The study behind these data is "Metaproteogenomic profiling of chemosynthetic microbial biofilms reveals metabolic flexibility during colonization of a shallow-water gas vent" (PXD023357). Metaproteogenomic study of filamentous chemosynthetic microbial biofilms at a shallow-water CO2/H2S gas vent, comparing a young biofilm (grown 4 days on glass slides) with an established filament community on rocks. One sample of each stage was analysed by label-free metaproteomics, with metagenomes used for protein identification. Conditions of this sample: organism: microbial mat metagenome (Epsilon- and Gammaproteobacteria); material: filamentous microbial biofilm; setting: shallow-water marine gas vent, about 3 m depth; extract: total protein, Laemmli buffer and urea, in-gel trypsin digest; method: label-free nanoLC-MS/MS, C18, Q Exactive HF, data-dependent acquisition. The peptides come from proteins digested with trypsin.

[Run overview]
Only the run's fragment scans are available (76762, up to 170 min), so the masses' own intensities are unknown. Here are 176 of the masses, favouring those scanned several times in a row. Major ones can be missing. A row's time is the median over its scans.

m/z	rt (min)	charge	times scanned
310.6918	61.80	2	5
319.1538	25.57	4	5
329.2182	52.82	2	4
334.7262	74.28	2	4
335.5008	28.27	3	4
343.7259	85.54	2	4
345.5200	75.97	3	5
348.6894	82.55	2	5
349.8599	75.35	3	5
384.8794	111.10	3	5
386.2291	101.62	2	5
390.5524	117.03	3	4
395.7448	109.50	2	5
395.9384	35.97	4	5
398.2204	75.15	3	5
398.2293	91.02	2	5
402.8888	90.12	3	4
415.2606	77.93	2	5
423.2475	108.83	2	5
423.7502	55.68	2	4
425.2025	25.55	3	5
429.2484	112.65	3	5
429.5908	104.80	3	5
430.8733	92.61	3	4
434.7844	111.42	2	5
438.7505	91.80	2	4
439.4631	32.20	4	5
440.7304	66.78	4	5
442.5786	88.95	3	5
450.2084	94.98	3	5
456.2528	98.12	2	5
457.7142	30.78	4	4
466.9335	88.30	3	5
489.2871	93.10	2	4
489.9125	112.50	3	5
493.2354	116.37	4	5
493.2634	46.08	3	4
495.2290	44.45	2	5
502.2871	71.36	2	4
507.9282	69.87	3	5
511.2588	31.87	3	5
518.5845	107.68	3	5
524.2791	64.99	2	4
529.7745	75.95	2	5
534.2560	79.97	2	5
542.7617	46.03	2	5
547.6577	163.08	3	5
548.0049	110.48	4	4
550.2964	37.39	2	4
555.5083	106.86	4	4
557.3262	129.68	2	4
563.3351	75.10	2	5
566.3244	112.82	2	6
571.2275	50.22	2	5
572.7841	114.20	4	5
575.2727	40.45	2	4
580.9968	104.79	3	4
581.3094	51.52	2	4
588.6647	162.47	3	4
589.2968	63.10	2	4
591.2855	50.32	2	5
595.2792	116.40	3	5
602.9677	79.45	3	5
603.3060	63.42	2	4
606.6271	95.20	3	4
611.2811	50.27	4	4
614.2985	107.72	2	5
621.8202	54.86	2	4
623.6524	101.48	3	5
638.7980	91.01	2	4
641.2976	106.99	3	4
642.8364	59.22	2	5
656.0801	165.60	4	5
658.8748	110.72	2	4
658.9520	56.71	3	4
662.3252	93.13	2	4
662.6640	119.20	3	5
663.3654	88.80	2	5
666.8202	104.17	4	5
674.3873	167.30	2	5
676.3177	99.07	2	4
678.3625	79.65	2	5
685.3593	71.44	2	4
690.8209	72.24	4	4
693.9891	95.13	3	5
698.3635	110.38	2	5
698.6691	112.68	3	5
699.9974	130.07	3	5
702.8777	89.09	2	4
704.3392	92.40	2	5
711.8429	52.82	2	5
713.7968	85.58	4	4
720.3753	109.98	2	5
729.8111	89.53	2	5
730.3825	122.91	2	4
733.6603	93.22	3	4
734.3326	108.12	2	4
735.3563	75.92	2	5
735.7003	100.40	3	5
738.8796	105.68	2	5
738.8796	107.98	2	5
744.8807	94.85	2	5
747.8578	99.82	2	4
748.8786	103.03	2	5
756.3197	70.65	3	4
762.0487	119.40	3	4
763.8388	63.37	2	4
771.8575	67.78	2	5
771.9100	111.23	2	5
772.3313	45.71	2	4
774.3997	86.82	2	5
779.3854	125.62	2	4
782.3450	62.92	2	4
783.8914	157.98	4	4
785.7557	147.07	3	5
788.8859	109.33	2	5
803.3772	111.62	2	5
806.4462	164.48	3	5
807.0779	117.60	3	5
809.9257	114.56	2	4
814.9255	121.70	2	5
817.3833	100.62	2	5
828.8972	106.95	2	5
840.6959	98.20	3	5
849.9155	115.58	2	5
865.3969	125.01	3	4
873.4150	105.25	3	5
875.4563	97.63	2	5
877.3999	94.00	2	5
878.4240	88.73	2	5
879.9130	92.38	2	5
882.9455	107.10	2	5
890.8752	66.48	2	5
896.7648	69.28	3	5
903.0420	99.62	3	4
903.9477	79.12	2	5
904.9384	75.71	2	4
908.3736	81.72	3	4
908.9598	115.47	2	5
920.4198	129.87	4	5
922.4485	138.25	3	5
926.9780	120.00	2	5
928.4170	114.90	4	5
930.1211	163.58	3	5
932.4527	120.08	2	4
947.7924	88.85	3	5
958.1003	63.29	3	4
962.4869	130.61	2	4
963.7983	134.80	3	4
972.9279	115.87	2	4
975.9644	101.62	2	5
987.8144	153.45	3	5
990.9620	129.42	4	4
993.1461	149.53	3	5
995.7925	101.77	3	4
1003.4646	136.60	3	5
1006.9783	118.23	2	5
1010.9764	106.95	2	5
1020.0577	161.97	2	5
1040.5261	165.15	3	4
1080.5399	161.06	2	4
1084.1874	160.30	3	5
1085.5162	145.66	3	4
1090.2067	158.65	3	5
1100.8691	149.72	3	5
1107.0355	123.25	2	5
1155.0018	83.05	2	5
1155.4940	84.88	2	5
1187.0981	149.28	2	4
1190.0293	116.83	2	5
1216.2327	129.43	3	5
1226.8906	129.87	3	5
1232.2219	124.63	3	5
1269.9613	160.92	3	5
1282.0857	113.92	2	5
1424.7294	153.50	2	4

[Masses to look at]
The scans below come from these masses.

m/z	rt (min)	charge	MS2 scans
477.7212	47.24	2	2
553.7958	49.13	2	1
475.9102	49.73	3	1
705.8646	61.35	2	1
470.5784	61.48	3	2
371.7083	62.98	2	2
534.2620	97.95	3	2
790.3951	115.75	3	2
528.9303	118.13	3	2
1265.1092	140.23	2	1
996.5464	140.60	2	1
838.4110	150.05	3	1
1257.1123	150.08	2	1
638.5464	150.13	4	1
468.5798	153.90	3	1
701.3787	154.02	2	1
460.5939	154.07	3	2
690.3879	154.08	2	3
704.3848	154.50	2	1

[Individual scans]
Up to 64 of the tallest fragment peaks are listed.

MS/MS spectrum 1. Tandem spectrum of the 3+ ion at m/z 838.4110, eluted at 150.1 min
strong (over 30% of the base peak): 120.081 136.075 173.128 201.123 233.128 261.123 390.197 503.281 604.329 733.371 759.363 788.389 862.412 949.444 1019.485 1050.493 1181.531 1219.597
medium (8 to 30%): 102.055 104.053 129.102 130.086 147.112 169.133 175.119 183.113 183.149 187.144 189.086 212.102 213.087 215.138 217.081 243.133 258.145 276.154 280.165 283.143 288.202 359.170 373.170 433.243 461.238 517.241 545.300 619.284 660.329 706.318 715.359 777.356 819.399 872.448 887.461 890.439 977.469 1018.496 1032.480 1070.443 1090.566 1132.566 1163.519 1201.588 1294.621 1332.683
Peptide call: ISPYPNFSALELMTSEETLNEK - 99%
Interpreted peaks:
102.055 E immonium
104.053 M immonium
120.081 F immonium
129.102 y1-H2O+
130.086 y1-NH3+
136.075 Y immonium
147.112 y1+
173.128 a2+
183.113 b2-H2O+
187.144 internal TL-CO
189.086 internal TS
201.123 b2+
212.102 internal PN
215.138 internal TL
217.081 internal SE
233.128 internal PY-CO
243.133 internal LE
258.145 y2-H2O+
261.123 internal PY
276.154 y2+
280.165 b3-H2O+
359.170 internal PNF
373.170 y3-NH3+
390.197 y3+
433.243 a4+
461.238 b4+
503.281 y4+
517.241 y9-NH3++
604.329 y5+
619.284 internal PYPNF
706.318 internal PYPNFS
715.359 y6-H2O+
733.371 y6+
819.399 b7+
862.412 y7+
949.444 y8+
977.469 b9+
1032.480 y9-H2O+
1050.493 y9+
1163.519 y10-H2O+
1181.531 y10+
1201.588 b11-H2O+
1219.597 b11+
1294.621 y11+
1332.683 b12+

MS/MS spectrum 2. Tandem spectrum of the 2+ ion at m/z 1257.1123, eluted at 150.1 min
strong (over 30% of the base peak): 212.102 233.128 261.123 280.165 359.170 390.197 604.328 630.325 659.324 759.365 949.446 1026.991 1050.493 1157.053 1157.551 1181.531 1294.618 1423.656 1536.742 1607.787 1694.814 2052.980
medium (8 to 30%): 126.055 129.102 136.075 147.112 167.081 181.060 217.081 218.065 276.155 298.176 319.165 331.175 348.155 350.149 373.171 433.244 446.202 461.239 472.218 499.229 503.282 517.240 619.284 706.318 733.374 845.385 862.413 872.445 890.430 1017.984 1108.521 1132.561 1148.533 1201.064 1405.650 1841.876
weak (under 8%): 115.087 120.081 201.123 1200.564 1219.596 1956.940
The same neutral mass as scan 1, in a different charge state and at about the same time. Shared peaks include scan 1's y4+, y5+, y6+, y7+, y8+, y9+, y10+ and y11+.
Peptide call: ISPYPNFSALELMTSEETLNEK - 99%
Interpreted peaks:
120.081 F immonium
129.102 y1-H2O+
136.075 Y immonium
147.112 y1+
201.123 b2+
212.102 internal PN
217.081 internal SE
233.128 internal PY-CO
261.123 internal PY
276.155 y2+
280.165 b3-H2O+
298.176 b3+
348.155 internal SPY
359.170 internal PNF
373.171 y3-NH3+
390.197 y3+
433.244 a4+
446.202 internal PNFS
461.239 b4+
472.218 internal PYPN
503.282 y4+
517.240 internal PNFSA
604.328 y5+
619.284 internal PYPNF
630.325 internal PNFSAL
706.318 internal PYPNFS
733.374 y6+
845.385 y7-NH3+
862.413 y7+
949.446 y8+
1017.984 y18-H2O++
1026.991 y18++
1050.493 y9+
1108.521 y19++
1148.533 y20-NH3++
1157.053 y20++
1157.551 y20++ isotope
1181.531 y10+
1200.564 y21++
1201.064 y21++ isotope
1219.596 b11+
1294.618 y11+
1405.650 y12-H2O+
1423.656 y12+
1536.742 y13+
1607.787 y14+
1694.814 y15+
1841.876 y16+
2052.980 y18+

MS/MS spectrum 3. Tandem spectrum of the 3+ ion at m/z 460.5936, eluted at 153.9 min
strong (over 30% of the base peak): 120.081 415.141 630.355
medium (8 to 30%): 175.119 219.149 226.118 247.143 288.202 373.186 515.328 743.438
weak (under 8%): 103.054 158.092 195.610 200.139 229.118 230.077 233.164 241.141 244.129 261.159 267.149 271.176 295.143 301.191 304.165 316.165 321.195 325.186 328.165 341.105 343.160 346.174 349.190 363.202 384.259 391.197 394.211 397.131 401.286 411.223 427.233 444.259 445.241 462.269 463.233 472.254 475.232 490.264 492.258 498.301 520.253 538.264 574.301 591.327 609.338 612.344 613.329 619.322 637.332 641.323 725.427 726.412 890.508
Peptide call: FVGSVFIDNLLR - 99%
Interpreted peaks:
120.081 F immonium
158.092 y1-NH3+
175.119 y1+
219.149 a2+
226.118 internal VGS-H2O
229.118 internal ID
230.077 internal DN
233.164 internal FI-CO
244.129 internal VGS
247.143 b2+
261.159 internal FI
271.176 y2-NH3+
288.202 y2+
304.165 b3+
343.160 internal IDN
363.202 a4+
373.186 b4-H2O+
384.259 y3-NH3+
391.197 b4+
401.286 y3+
462.269 a5+
472.254 b5-H2O+
490.264 b5+
498.301 y4-NH3+
515.328 y4+
609.338 a6+
612.344 y5-H2O+
613.329 y5-NH3+
619.322 b6-H2O+
630.355 y5+
637.332 b6+
725.427 y6-H2O+
726.412 y6-NH3+
743.438 y6+
890.508 y7+

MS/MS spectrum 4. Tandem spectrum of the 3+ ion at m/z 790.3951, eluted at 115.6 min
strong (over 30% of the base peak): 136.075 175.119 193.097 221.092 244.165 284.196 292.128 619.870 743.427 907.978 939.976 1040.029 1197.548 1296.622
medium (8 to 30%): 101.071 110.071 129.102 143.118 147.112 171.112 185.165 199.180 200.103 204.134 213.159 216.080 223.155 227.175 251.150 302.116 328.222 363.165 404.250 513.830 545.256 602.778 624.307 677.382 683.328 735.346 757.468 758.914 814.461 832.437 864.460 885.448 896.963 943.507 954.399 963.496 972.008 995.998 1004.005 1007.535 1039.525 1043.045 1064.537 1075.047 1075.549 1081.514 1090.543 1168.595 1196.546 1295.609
Peptide call: GYGTQSQMYDPDRIPFPLKR - 90%
Interpreted peaks:
101.071 Q immonium
136.075 Y immonium
175.119 y1+
193.097 a2+
221.092 b2+
513.830 y8++
619.870 y10++
677.382 y11++
757.468 y6+
758.914 y12++
1075.047 y18++
1075.549 y18++ isotope

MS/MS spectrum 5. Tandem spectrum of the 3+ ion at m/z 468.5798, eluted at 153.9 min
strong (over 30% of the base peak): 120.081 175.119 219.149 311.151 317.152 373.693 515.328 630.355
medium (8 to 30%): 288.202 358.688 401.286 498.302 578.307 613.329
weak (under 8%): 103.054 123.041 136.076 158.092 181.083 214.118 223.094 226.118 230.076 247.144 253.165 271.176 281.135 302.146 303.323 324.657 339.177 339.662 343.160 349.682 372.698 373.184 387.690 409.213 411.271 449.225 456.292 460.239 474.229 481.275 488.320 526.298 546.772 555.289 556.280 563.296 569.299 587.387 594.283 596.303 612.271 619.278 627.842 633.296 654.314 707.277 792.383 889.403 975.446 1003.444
Against scan 3, the neutral mass is about 23.96 Da heavier. Recurring here: that scan's b2+, y1+, y2+, y3+ and y4+. Shifted by that mass: that scan's y5+ to 654.314.
Peptide call: FVGSVFIDNLLR, carrying an aluminium ion in place of three protons (+23.958 Da) at an undetermined site - 90%
Interpreted peaks:
120.081 F immonium
158.092 y1-NH3+
175.119 y1+
219.149 a2+
247.144 b2+
271.176 y2-NH3+
288.202 y2+
373.184 b4-H2O+
401.286 y3+
449.225 y7-NH3++
498.302 y4-NH3+
515.328 y4+
654.314 y5+
889.403 b8+
975.446 a9+
1003.444 b9+

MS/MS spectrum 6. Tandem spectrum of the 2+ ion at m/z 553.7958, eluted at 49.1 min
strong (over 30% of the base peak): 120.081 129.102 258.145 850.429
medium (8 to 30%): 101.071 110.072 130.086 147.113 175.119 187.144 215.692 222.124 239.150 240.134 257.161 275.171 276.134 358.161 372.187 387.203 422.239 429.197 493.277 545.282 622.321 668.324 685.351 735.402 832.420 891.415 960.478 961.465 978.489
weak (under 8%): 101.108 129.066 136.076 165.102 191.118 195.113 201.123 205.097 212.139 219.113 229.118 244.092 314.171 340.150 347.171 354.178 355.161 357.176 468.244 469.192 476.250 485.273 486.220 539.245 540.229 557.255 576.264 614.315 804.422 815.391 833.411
Peptide call: KQDLEAFQK - 99%
Interpreted peaks:
101.071 Q immonium
101.108 a1+
120.081 F immonium
129.102 y1-H2O+
130.086 y1-NH3+
147.113 y1+
191.118 internal AF-CO
201.123 internal DL-CO
219.113 internal AF
229.118 internal DL
239.150 b2-H2O+
240.134 b2-NH3+
244.092 internal QD
257.161 b2+
258.145 y2-NH3+
275.171 y2+
276.134 internal FQ
314.171 internal LEA
340.150 internal DLE-H2O
347.171 internal AFQ
354.178 b3-H2O+
355.161 b3-NH3+
357.176 internal QDL
358.161 internal DLE
372.187 b3+
422.239 y3+
429.197 internal DLEA
468.244 b4-NH3+
476.250 y4-NH3+
485.273 b4+
486.220 internal QDLE
493.277 y4+
545.282 precursor-NH3++
614.315 b5+
622.321 y5+
668.324 b6-NH3+
685.351 b6+
735.402 y6+
804.422 a7+
815.391 b7-NH3+
832.420 b7+
833.411 y7-NH3+
850.429 y7+
960.478 b8+
961.465 y8-NH3+
978.489 y8+

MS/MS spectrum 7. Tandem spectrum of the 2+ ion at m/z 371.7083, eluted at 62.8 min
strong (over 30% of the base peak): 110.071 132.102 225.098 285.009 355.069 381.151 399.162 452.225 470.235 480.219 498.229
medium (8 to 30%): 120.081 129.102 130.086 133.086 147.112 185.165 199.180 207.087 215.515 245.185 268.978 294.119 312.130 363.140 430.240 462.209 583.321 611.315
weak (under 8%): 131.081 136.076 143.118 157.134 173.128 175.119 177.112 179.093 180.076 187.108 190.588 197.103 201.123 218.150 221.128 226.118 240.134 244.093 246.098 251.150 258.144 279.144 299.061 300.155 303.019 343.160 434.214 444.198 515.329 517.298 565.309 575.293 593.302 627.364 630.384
Peptide call: HSSSVIL - 95%
Interpreted peaks:
110.071 H immonium
132.102 y1+
187.108 internal SV
197.103 a2+
207.087 b2-H2O+
225.098 b2+
245.185 y2+
294.119 b3-H2O+
312.130 b3+
381.151 b4-H2O+
399.162 b4+
470.235 a5+
480.219 b5-H2O+
498.229 b5+
583.321 a6+
593.302 b6-H2O+
611.315 b6+

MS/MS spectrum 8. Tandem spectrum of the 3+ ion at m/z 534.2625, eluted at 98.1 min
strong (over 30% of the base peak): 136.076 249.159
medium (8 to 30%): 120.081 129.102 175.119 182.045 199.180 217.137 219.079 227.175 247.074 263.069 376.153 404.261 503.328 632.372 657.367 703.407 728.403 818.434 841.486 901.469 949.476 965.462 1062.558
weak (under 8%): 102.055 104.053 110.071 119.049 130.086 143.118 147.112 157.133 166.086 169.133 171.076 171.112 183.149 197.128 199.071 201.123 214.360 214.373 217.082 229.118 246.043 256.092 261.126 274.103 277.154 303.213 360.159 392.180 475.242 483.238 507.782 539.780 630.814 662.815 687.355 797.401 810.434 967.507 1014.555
Peptide call: YLDM[Oxidation]IMDAEVTKR - 65% or YLDMIM[Oxidation]DAEVTKR - 35%
These differ only in where the modification sits.
Interpreted peaks, assuming the first:
102.055 E immonium
104.053 M immonium
136.076 Y immonium
175.119 y1+
201.123 internal VT
219.079 internal MD-CO
229.118 internal LD
247.074 internal MD
249.159 a2+
261.126 internal M[Oxidation]I
263.069 internal DM[Oxidation]
277.154 b2+
303.213 y2+
360.159 internal IMD
376.153 internal LDM[Oxidation]
392.180 b3+
404.261 y3+
475.242 y8++
503.328 y4+
630.814 y11-CH4SO++
632.372 y5+
662.815 y11++
703.407 y6+
818.434 y7+
949.476 y8+
1062.558 y9+

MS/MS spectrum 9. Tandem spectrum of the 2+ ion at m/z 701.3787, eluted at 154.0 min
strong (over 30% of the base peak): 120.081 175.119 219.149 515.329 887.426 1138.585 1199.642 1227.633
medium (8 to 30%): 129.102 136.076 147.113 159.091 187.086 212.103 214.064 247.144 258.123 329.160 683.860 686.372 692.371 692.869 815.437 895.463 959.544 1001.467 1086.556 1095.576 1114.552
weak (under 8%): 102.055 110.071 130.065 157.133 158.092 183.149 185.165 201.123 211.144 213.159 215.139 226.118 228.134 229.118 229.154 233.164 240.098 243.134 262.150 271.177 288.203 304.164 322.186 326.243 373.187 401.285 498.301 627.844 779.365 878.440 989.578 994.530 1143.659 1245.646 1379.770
Relative to scan 3, this peptide measures about 21.98 Da heavier. Shared peaks include that scan's b2+, b3+, y1+, y2+, y3+ and y4+.
Peptide call: FVGSVFIDNLLR and a sodium ion in place of a proton (+21.982 Da), position not fixed by the fragments - 90%
Interpreted peaks:
120.081 F immonium
158.092 y1-NH3+
175.119 y1+
219.149 a2+
228.134 internal NL
247.144 b2+
271.177 y2-NH3+
288.203 y2+
304.164 b3+
373.187 b4-H2O+
401.285 y3+
498.301 y4-NH3+
515.329 y4+
627.844 y11++
692.371 precursor-H2O++
692.869 precursor-NH3++
887.426 b8+
895.463 y7-NH3+
994.530 y8-NH3+
1001.467 b9+
1086.556 a10+
1114.552 b10+
1138.585 y10-NH3+
1199.642 a11+
1227.633 b11+

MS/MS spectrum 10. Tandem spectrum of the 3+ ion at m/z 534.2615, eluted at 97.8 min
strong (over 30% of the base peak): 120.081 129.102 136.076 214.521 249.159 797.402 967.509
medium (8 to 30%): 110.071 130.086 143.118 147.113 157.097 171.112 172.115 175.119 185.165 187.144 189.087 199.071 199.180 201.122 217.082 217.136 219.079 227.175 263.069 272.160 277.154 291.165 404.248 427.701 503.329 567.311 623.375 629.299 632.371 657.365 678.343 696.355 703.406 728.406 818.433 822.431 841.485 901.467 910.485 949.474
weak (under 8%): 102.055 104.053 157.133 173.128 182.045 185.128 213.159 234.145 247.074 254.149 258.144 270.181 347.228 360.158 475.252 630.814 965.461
Peptide call: YLDM[Oxidation]IMDAEVTKR - 80% or YLDMIM[Oxidation]DAEVTKR - 20%
These differ only in where the modification sits.
Interpreted peaks, assuming the first:
102.055 E immonium
104.053 M immonium
136.076 Y immonium
175.119 y1+
249.159 a2+
277.154 b2+
360.158 internal IMD
503.329 y4+
632.371 y5+
703.406 y6+
818.433 y7+
949.474 y8+

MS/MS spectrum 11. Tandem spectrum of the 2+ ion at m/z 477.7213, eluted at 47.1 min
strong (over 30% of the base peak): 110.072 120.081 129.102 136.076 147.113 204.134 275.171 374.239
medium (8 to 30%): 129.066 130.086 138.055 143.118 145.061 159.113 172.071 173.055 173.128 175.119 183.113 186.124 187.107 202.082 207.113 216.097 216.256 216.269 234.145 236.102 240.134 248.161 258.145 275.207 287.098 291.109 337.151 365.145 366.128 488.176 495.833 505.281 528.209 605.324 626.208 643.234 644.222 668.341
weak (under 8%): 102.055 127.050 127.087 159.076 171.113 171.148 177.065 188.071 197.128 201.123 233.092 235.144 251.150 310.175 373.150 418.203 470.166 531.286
Peptide call: DGNYMVAGK - 99%
Interpreted peaks:
129.102 y1-H2O+
130.086 y1-NH3+
136.076 Y immonium
145.061 a2+
147.113 y1+
173.055 b2+
186.124 y2-H2O+
187.107 y2-NH3+
204.134 y2+
258.145 y3-NH3+
275.171 y3+
287.098 b3+
374.239 y4+
505.281 y5+
668.341 y6+

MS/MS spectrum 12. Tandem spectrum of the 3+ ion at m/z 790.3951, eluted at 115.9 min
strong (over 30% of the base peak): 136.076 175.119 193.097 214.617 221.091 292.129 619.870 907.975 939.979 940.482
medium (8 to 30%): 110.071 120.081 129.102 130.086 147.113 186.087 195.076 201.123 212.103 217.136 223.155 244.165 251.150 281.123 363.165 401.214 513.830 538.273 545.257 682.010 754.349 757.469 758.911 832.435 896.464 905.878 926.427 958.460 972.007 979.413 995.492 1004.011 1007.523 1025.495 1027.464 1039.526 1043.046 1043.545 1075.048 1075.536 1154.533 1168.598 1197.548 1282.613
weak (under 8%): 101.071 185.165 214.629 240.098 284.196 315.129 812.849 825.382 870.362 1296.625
The same precursor as scan 4 and at about the same time. Recurring here: scan 4's b2+, y1+, y6+, y8++, y10++, y12++ and y18++.
Peptide call: GYGTQSQMYDPDRIPFPLKR - 90%
Interpreted peaks:
101.071 Q immonium
120.081 F immonium
136.076 Y immonium
175.119 y1+
193.097 a2+
221.091 b2+
513.830 y8++
619.870 y10++
757.469 y6+
758.911 y12++
1075.048 y18++

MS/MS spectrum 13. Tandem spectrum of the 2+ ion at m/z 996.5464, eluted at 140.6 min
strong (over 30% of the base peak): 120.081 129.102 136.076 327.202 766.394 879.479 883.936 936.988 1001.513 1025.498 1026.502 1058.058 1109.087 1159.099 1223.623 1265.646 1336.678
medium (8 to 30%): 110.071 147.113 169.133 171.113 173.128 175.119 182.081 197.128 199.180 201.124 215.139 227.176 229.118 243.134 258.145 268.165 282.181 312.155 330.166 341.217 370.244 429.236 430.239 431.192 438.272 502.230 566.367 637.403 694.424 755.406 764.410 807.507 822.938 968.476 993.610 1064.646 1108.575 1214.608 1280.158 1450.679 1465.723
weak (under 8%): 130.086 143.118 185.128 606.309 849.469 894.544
Peptide call: AKGLPVAGLSVATM[Oxidation]QSLGLY - 99%
Interpreted peaks:
136.076 Y immonium
182.081 y1+
370.244 b4+
566.367 b6+
637.403 b7+
694.424 b8+
755.406 b16-H2O++
764.410 b16++
807.507 b9+
849.469 b18++
894.544 b10+
993.610 b11+
1064.646 b12+
Further peaks fit a co-eluting peptide: LIPGFEAPSILTYSSQNR [z=2] - y1+ 175.119, b2+ 227.176, y8+ 968.476, y11+ 1265.646, y12+ 1336.678, y13+ 1465.723

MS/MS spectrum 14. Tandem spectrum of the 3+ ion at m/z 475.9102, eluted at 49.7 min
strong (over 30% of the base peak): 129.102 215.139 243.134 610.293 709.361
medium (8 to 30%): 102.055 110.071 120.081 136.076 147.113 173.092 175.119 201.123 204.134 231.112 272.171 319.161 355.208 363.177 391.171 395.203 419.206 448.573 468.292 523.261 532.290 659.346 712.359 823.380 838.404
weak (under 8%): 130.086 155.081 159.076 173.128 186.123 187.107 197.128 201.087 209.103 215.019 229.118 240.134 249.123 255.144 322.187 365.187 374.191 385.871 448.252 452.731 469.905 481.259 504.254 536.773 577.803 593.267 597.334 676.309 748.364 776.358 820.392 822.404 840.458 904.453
Peptide call: EAAHLKDELM[Oxidation]PR - 99%
Interpreted peaks:
102.055 a1+
110.071 H immonium
173.092 a2+
175.119 y1+
201.087 b2+
255.144 y2-NH3+
272.171 y2+
322.187 internal AHL
355.208 y3-CH4SO+
374.191 b7-H2O++
391.171 b4-H2O+
419.206 y3+
452.731 y7++
468.292 y4-CH4SO+
469.905 precursor-H2O+++
532.290 y4+
577.803 y9++
597.334 y5-CH4SO+
712.359 y6-CH4SO+
748.364 b7-NH3+
776.358 y6+
840.458 y7-CH4SO+
904.453 y7+

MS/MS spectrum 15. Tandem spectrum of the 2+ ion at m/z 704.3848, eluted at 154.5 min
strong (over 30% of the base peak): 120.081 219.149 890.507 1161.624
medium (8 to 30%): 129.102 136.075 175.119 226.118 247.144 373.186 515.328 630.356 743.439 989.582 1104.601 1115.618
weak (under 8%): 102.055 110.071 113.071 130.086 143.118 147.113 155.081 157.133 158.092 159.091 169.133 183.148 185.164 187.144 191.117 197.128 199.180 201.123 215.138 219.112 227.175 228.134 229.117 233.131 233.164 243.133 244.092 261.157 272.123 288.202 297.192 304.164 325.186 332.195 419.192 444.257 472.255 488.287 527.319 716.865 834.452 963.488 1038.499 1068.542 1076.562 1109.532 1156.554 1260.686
Against scan 3, the neutral mass is about 28.00 Da heavier. Recurring here: that scan's b2+, b3+, y1+, y2+, y4+, y5+, y6+ and y7+. Moved by the same mass: scan 3's b4+ to 419.192.
Peptide call: FVGS[Formyl]VFIDNLLR - 90%
Interpreted peaks:
120.081 F immonium
158.092 y1-NH3+
175.119 y1+
199.180 internal LL-CO
201.123 internal ID-CO
219.149 a2+
227.175 internal LL
228.134 internal NL
229.117 internal ID
233.164 internal FI-CO
247.144 b2+
261.157 internal FI
272.123 internal VGS[Formyl]
288.202 y2+
304.164 b3+
419.192 b4+
515.328 y4+
630.356 y5+
743.439 y6+
890.507 y7+
989.582 y8+
1104.601 y9+
1161.624 y10+
1260.686 y11+

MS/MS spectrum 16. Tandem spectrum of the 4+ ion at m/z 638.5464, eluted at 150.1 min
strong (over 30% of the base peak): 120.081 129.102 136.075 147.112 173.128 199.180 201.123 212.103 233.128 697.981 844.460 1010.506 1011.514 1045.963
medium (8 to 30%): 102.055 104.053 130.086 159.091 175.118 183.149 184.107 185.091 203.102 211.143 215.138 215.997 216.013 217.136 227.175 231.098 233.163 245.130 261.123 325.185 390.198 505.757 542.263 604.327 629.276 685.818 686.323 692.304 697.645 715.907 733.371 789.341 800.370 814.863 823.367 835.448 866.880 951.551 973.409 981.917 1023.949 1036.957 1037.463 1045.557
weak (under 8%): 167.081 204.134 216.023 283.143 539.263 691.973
Peptide call: ISPYPNFSALELMTSEETLNEK plus a calcium ion in place of two protons (+37.947 Da), site not determined - 40% or none of these - 60%
Interpreted peaks:
102.055 E immonium
104.053 M immonium
120.081 F immonium
129.102 y1-H2O+
130.086 y1-NH3+
136.075 Y immonium
147.112 y1+
173.128 a2+
201.123 b2+
390.198 y3+
604.327 y5+
733.371 y6+
823.367 y14++
866.880 y15++
1036.957 y18-H2O++
1037.463 y18-H2O++ isotope
1045.963 y18++

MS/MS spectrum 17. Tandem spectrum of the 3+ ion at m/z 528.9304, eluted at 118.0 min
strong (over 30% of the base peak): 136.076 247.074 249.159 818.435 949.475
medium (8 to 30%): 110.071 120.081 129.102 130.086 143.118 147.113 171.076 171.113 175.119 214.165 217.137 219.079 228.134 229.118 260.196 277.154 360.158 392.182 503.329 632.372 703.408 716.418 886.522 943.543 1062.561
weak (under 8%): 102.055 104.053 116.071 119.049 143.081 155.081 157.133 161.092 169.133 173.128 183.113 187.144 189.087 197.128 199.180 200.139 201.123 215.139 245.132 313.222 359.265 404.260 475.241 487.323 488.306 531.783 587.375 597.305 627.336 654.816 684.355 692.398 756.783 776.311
Peptide call: YLDMIMDAEVTKR - 99%
Interpreted peaks:
102.055 E immonium
104.053 M immonium
136.076 Y immonium
173.128 internal VT-CO
175.119 y1+
183.113 internal VT-H2O
201.123 internal VT
217.137 internal MI-CO
219.079 internal DM-CO
229.118 internal LD
245.132 internal MI
247.074 internal DM
249.159 a2+
277.154 b2+
360.158 internal LDM
392.182 b3+
404.260 y3+
475.241 y8++
503.329 y4+
531.783 y9++
597.305 y10++
632.372 y5+
654.816 y11++
703.408 y6+
818.435 y7+
949.475 y8+
1062.561 y9+

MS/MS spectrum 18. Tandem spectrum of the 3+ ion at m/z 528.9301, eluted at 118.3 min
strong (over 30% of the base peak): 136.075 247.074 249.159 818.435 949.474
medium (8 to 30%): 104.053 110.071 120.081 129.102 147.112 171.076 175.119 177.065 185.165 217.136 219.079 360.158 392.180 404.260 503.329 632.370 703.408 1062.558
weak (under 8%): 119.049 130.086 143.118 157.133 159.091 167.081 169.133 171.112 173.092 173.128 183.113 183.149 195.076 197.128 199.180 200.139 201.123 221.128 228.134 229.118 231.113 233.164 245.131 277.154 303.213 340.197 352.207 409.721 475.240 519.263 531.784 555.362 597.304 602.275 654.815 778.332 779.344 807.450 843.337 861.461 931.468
The same precursor as scan 17 and at about the same time. Recurring here: that scan's y6+, y7+, y8+, y8++, y9+, y9++, y10++ and y11++.
Peptide call: YLDMIMDAEVTKR - 99%
Interpreted peaks:
104.053 M immonium
136.075 Y immonium
173.128 internal VT-CO
175.119 y1+
183.113 internal VT-H2O
201.123 internal VT
217.136 internal MI-CO
219.079 internal DM-CO
229.118 internal LD
245.131 internal MI
247.074 internal DM
249.159 a2+
277.154 b2+
303.213 y2+
352.207 y6++
360.158 internal LDM
392.180 b3+
404.260 y3+
409.721 y7++
475.240 y8++
503.329 y4+
531.784 y9++
597.304 y10++
632.370 y5+
654.815 y11++
703.408 y6+
818.435 y7+
931.468 y8-H2O+
949.474 y8+
1062.558 y9+

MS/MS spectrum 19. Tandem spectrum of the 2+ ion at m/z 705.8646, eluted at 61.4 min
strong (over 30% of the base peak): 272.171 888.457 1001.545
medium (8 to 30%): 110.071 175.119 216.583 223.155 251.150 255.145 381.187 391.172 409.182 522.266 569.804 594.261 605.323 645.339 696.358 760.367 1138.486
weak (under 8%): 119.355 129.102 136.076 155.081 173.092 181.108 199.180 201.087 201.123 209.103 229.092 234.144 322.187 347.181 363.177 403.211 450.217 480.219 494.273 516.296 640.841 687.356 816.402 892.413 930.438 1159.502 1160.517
Peptide call: EAAHLKDELMPR via the M+1 peak - 99%
Interpreted peaks:
110.071 H immonium
173.092 a2+
175.119 y1+
181.108 internal AH-CO
201.087 b2+
209.103 internal AH
223.155 internal HL-CO
251.150 internal HL
255.145 y2-NH3+
272.171 y2+
322.187 internal AHL
381.187 a4+
391.172 b4-H2O+
403.211 y3+
409.182 b4+
494.273 a5+
516.296 y4+
522.266 b5+
569.804 y9++
605.323 y10++
640.841 y11++
645.339 y5+
696.358 precursor-H2O++
760.367 y6+
888.457 y7+
1001.545 y8+

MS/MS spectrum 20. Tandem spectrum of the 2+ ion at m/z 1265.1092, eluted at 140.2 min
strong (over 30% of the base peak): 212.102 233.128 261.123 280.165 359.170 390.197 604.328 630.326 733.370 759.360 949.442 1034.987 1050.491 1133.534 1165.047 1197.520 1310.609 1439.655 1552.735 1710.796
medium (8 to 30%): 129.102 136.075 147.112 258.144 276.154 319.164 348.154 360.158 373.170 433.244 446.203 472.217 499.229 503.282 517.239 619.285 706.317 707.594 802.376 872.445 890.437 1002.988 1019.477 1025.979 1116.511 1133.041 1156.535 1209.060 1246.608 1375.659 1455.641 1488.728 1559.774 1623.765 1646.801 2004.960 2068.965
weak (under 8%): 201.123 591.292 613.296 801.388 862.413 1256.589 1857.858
Relative to scan 1, the neutral mass is about 15.99 Da heavier. Recurring here: that scan's y2+, y3+, y4+, y5+, y6+, y7+, y8+ and y9+. Shifted by that mass: scan 1's y10+ to 1197.520, y11+ to 1310.609.
Peptide call: ISPYPNFSALELM[Oxidation]TSEETLNEK - 99%
Interpreted peaks:
129.102 y1-H2O+
136.075 Y immonium
147.112 y1+
201.123 b2+
212.102 internal PN
233.128 internal PY-CO
258.144 y2-H2O+
261.123 internal PY
276.154 y2+
280.165 b3-H2O+
348.154 internal SPY
359.170 internal PNF
373.170 y3-NH3+
390.197 y3+
446.203 internal PNFS
472.217 internal PYPN
503.282 y4+
517.239 internal PNFSA
604.328 y5+
619.285 internal PYPNF
630.326 internal PNFSAL
706.317 internal PYPNFS
733.370 y6+
801.388 b7-H2O+
802.376 b7-NH3+
862.413 y7+
949.442 y8+
1002.988 y18-CH4SO++
1025.979 y18-H2O++
1034.987 y18++
1050.491 y9+
1116.511 y19++
1133.041 y20-CH4SO++
1133.534 y10-CH4SO+
1156.535 y20-NH3++
1165.047 y20++
1197.520 y10+
1246.608 y11-CH4SO+
1256.589 precursor-NH3++
1310.609 y11+
1375.659 y12-CH4SO+
1439.655 y12+
1488.728 y13-CH4SO+
1552.735 y13+
1559.774 y14-CH4SO+
1623.765 y14+
1646.801 y15-CH4SO+
1710.796 y15+
1857.858 y16+
2004.960 y18-CH4SO+
2068.965 y18+

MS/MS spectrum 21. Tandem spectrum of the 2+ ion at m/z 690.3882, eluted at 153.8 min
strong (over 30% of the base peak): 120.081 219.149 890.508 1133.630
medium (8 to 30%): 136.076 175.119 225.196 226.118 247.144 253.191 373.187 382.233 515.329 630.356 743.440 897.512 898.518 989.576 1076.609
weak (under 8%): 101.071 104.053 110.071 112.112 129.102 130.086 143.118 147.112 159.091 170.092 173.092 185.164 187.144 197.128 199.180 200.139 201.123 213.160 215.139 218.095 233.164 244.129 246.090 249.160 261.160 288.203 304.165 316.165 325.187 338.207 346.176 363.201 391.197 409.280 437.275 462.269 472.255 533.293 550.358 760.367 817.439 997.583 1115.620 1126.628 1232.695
Same neutral mass as scan 3, at another charge and at about the same time. Recurring here: that scan's b3+, b4+, y1+, y2+, y4+, y5+, y6+ and y7+.
Peptide call: FVGSVFIDNLLR - 99%
Interpreted peaks:
120.081 F immonium
175.119 y1+
219.149 a2+
226.118 internal VGS-H2O
233.164 internal FI-CO
244.129 internal VGS
247.144 b2+
261.160 internal FI
288.203 y2+
304.165 b3+
363.201 a4+
373.187 b4-H2O+
391.197 b4+
472.255 b5-H2O+
515.329 y4+
630.356 y5+
743.440 y6+
890.508 y7+
989.576 y8+
1076.609 y9+
1115.620 y10-H2O+
1133.630 y10+
1232.695 y11+

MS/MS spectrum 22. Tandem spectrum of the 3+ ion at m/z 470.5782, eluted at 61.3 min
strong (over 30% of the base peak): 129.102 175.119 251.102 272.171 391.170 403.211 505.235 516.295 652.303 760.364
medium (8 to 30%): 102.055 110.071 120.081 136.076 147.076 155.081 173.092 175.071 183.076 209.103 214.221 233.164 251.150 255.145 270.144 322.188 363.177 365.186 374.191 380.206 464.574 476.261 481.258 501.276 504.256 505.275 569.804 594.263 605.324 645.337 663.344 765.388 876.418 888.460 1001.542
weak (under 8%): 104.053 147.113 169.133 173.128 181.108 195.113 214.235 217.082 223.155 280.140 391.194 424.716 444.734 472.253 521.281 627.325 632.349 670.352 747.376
Relative to scan 14, the neutral mass is about 16.00 Da lighter. Shared peaks include that scan's y1+ and y2+. Moved by the same mass, divided by the ion's charge: that scan's y3+ to 403.211, y4+ to 516.295, y6+ to 760.364, y7+ to 888.460, y7++ to 444.734.
Peptide call: EAAHLKDELMPR - 99%
Interpreted peaks:
102.055 a1+
104.053 M immonium
110.071 H immonium
173.092 a2+
175.119 y1+
181.108 internal AH-CO
183.076 b2-H2O+
209.103 internal AH
223.155 internal HL-CO
251.150 internal HL
255.145 y2-NH3+
272.171 y2+
280.140 internal AAH
322.188 internal AHL
374.191 b7-H2O++
380.206 y9+++
391.170 b4-H2O+
403.211 y3+
444.734 y7++
464.574 precursor-H2O+++
501.276 y8++
504.256 b9++
516.295 y4+
569.804 y9++
605.324 y10++
627.325 y5-H2O+
632.349 b6-H2O+
645.337 y5+
747.376 b7-H2O+
760.364 y6+
765.388 b7+
876.418 b8-H2O+
888.460 y7+
1001.542 y8+

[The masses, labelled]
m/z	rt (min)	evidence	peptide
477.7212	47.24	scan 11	DGNYMVAGK
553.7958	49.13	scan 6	KQDLEAFQK
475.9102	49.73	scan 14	EAAHLKDELM[Oxidation]PR
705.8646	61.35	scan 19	EAAHLKDELMPR via the M+1 peak
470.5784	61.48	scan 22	EAAHLKDELMPR
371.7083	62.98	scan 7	HSSSVIL
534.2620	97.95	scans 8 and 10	YLDM[Oxidation]IMDAEVTKR (site uncertain)
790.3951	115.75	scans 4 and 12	GYGTQSQMYDPDRIPFPLKR
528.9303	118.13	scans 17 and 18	YLDMIMDAEVTKR
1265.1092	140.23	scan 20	ISPYPNFSALELM[Oxidation]TSEETLNEK
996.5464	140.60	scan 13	AKGLPVAGLSVATM[Oxidation]QSLGLY
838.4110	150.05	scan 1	ISPYPNFSALELMTSEETLNEK
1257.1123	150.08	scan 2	ISPYPNFSALELMTSEETLNEK
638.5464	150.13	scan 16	ISPYPNFSALELMTSEETLNEK with a calcium ion in place of two protons (+37.947 Da) (unlocalised) (only a guess)
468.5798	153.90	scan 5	FVGSVFIDNLLR plus an aluminium ion in place of three protons (+23.958 Da), site not determined
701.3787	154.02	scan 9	FVGSVFIDNLLR plus a sodium ion in place of a proton (+21.982 Da), site not determined
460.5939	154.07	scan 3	FVGSVFIDNLLR
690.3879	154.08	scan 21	FVGSVFIDNLLR
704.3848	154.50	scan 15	FVGS[Formyl]VFIDNLLR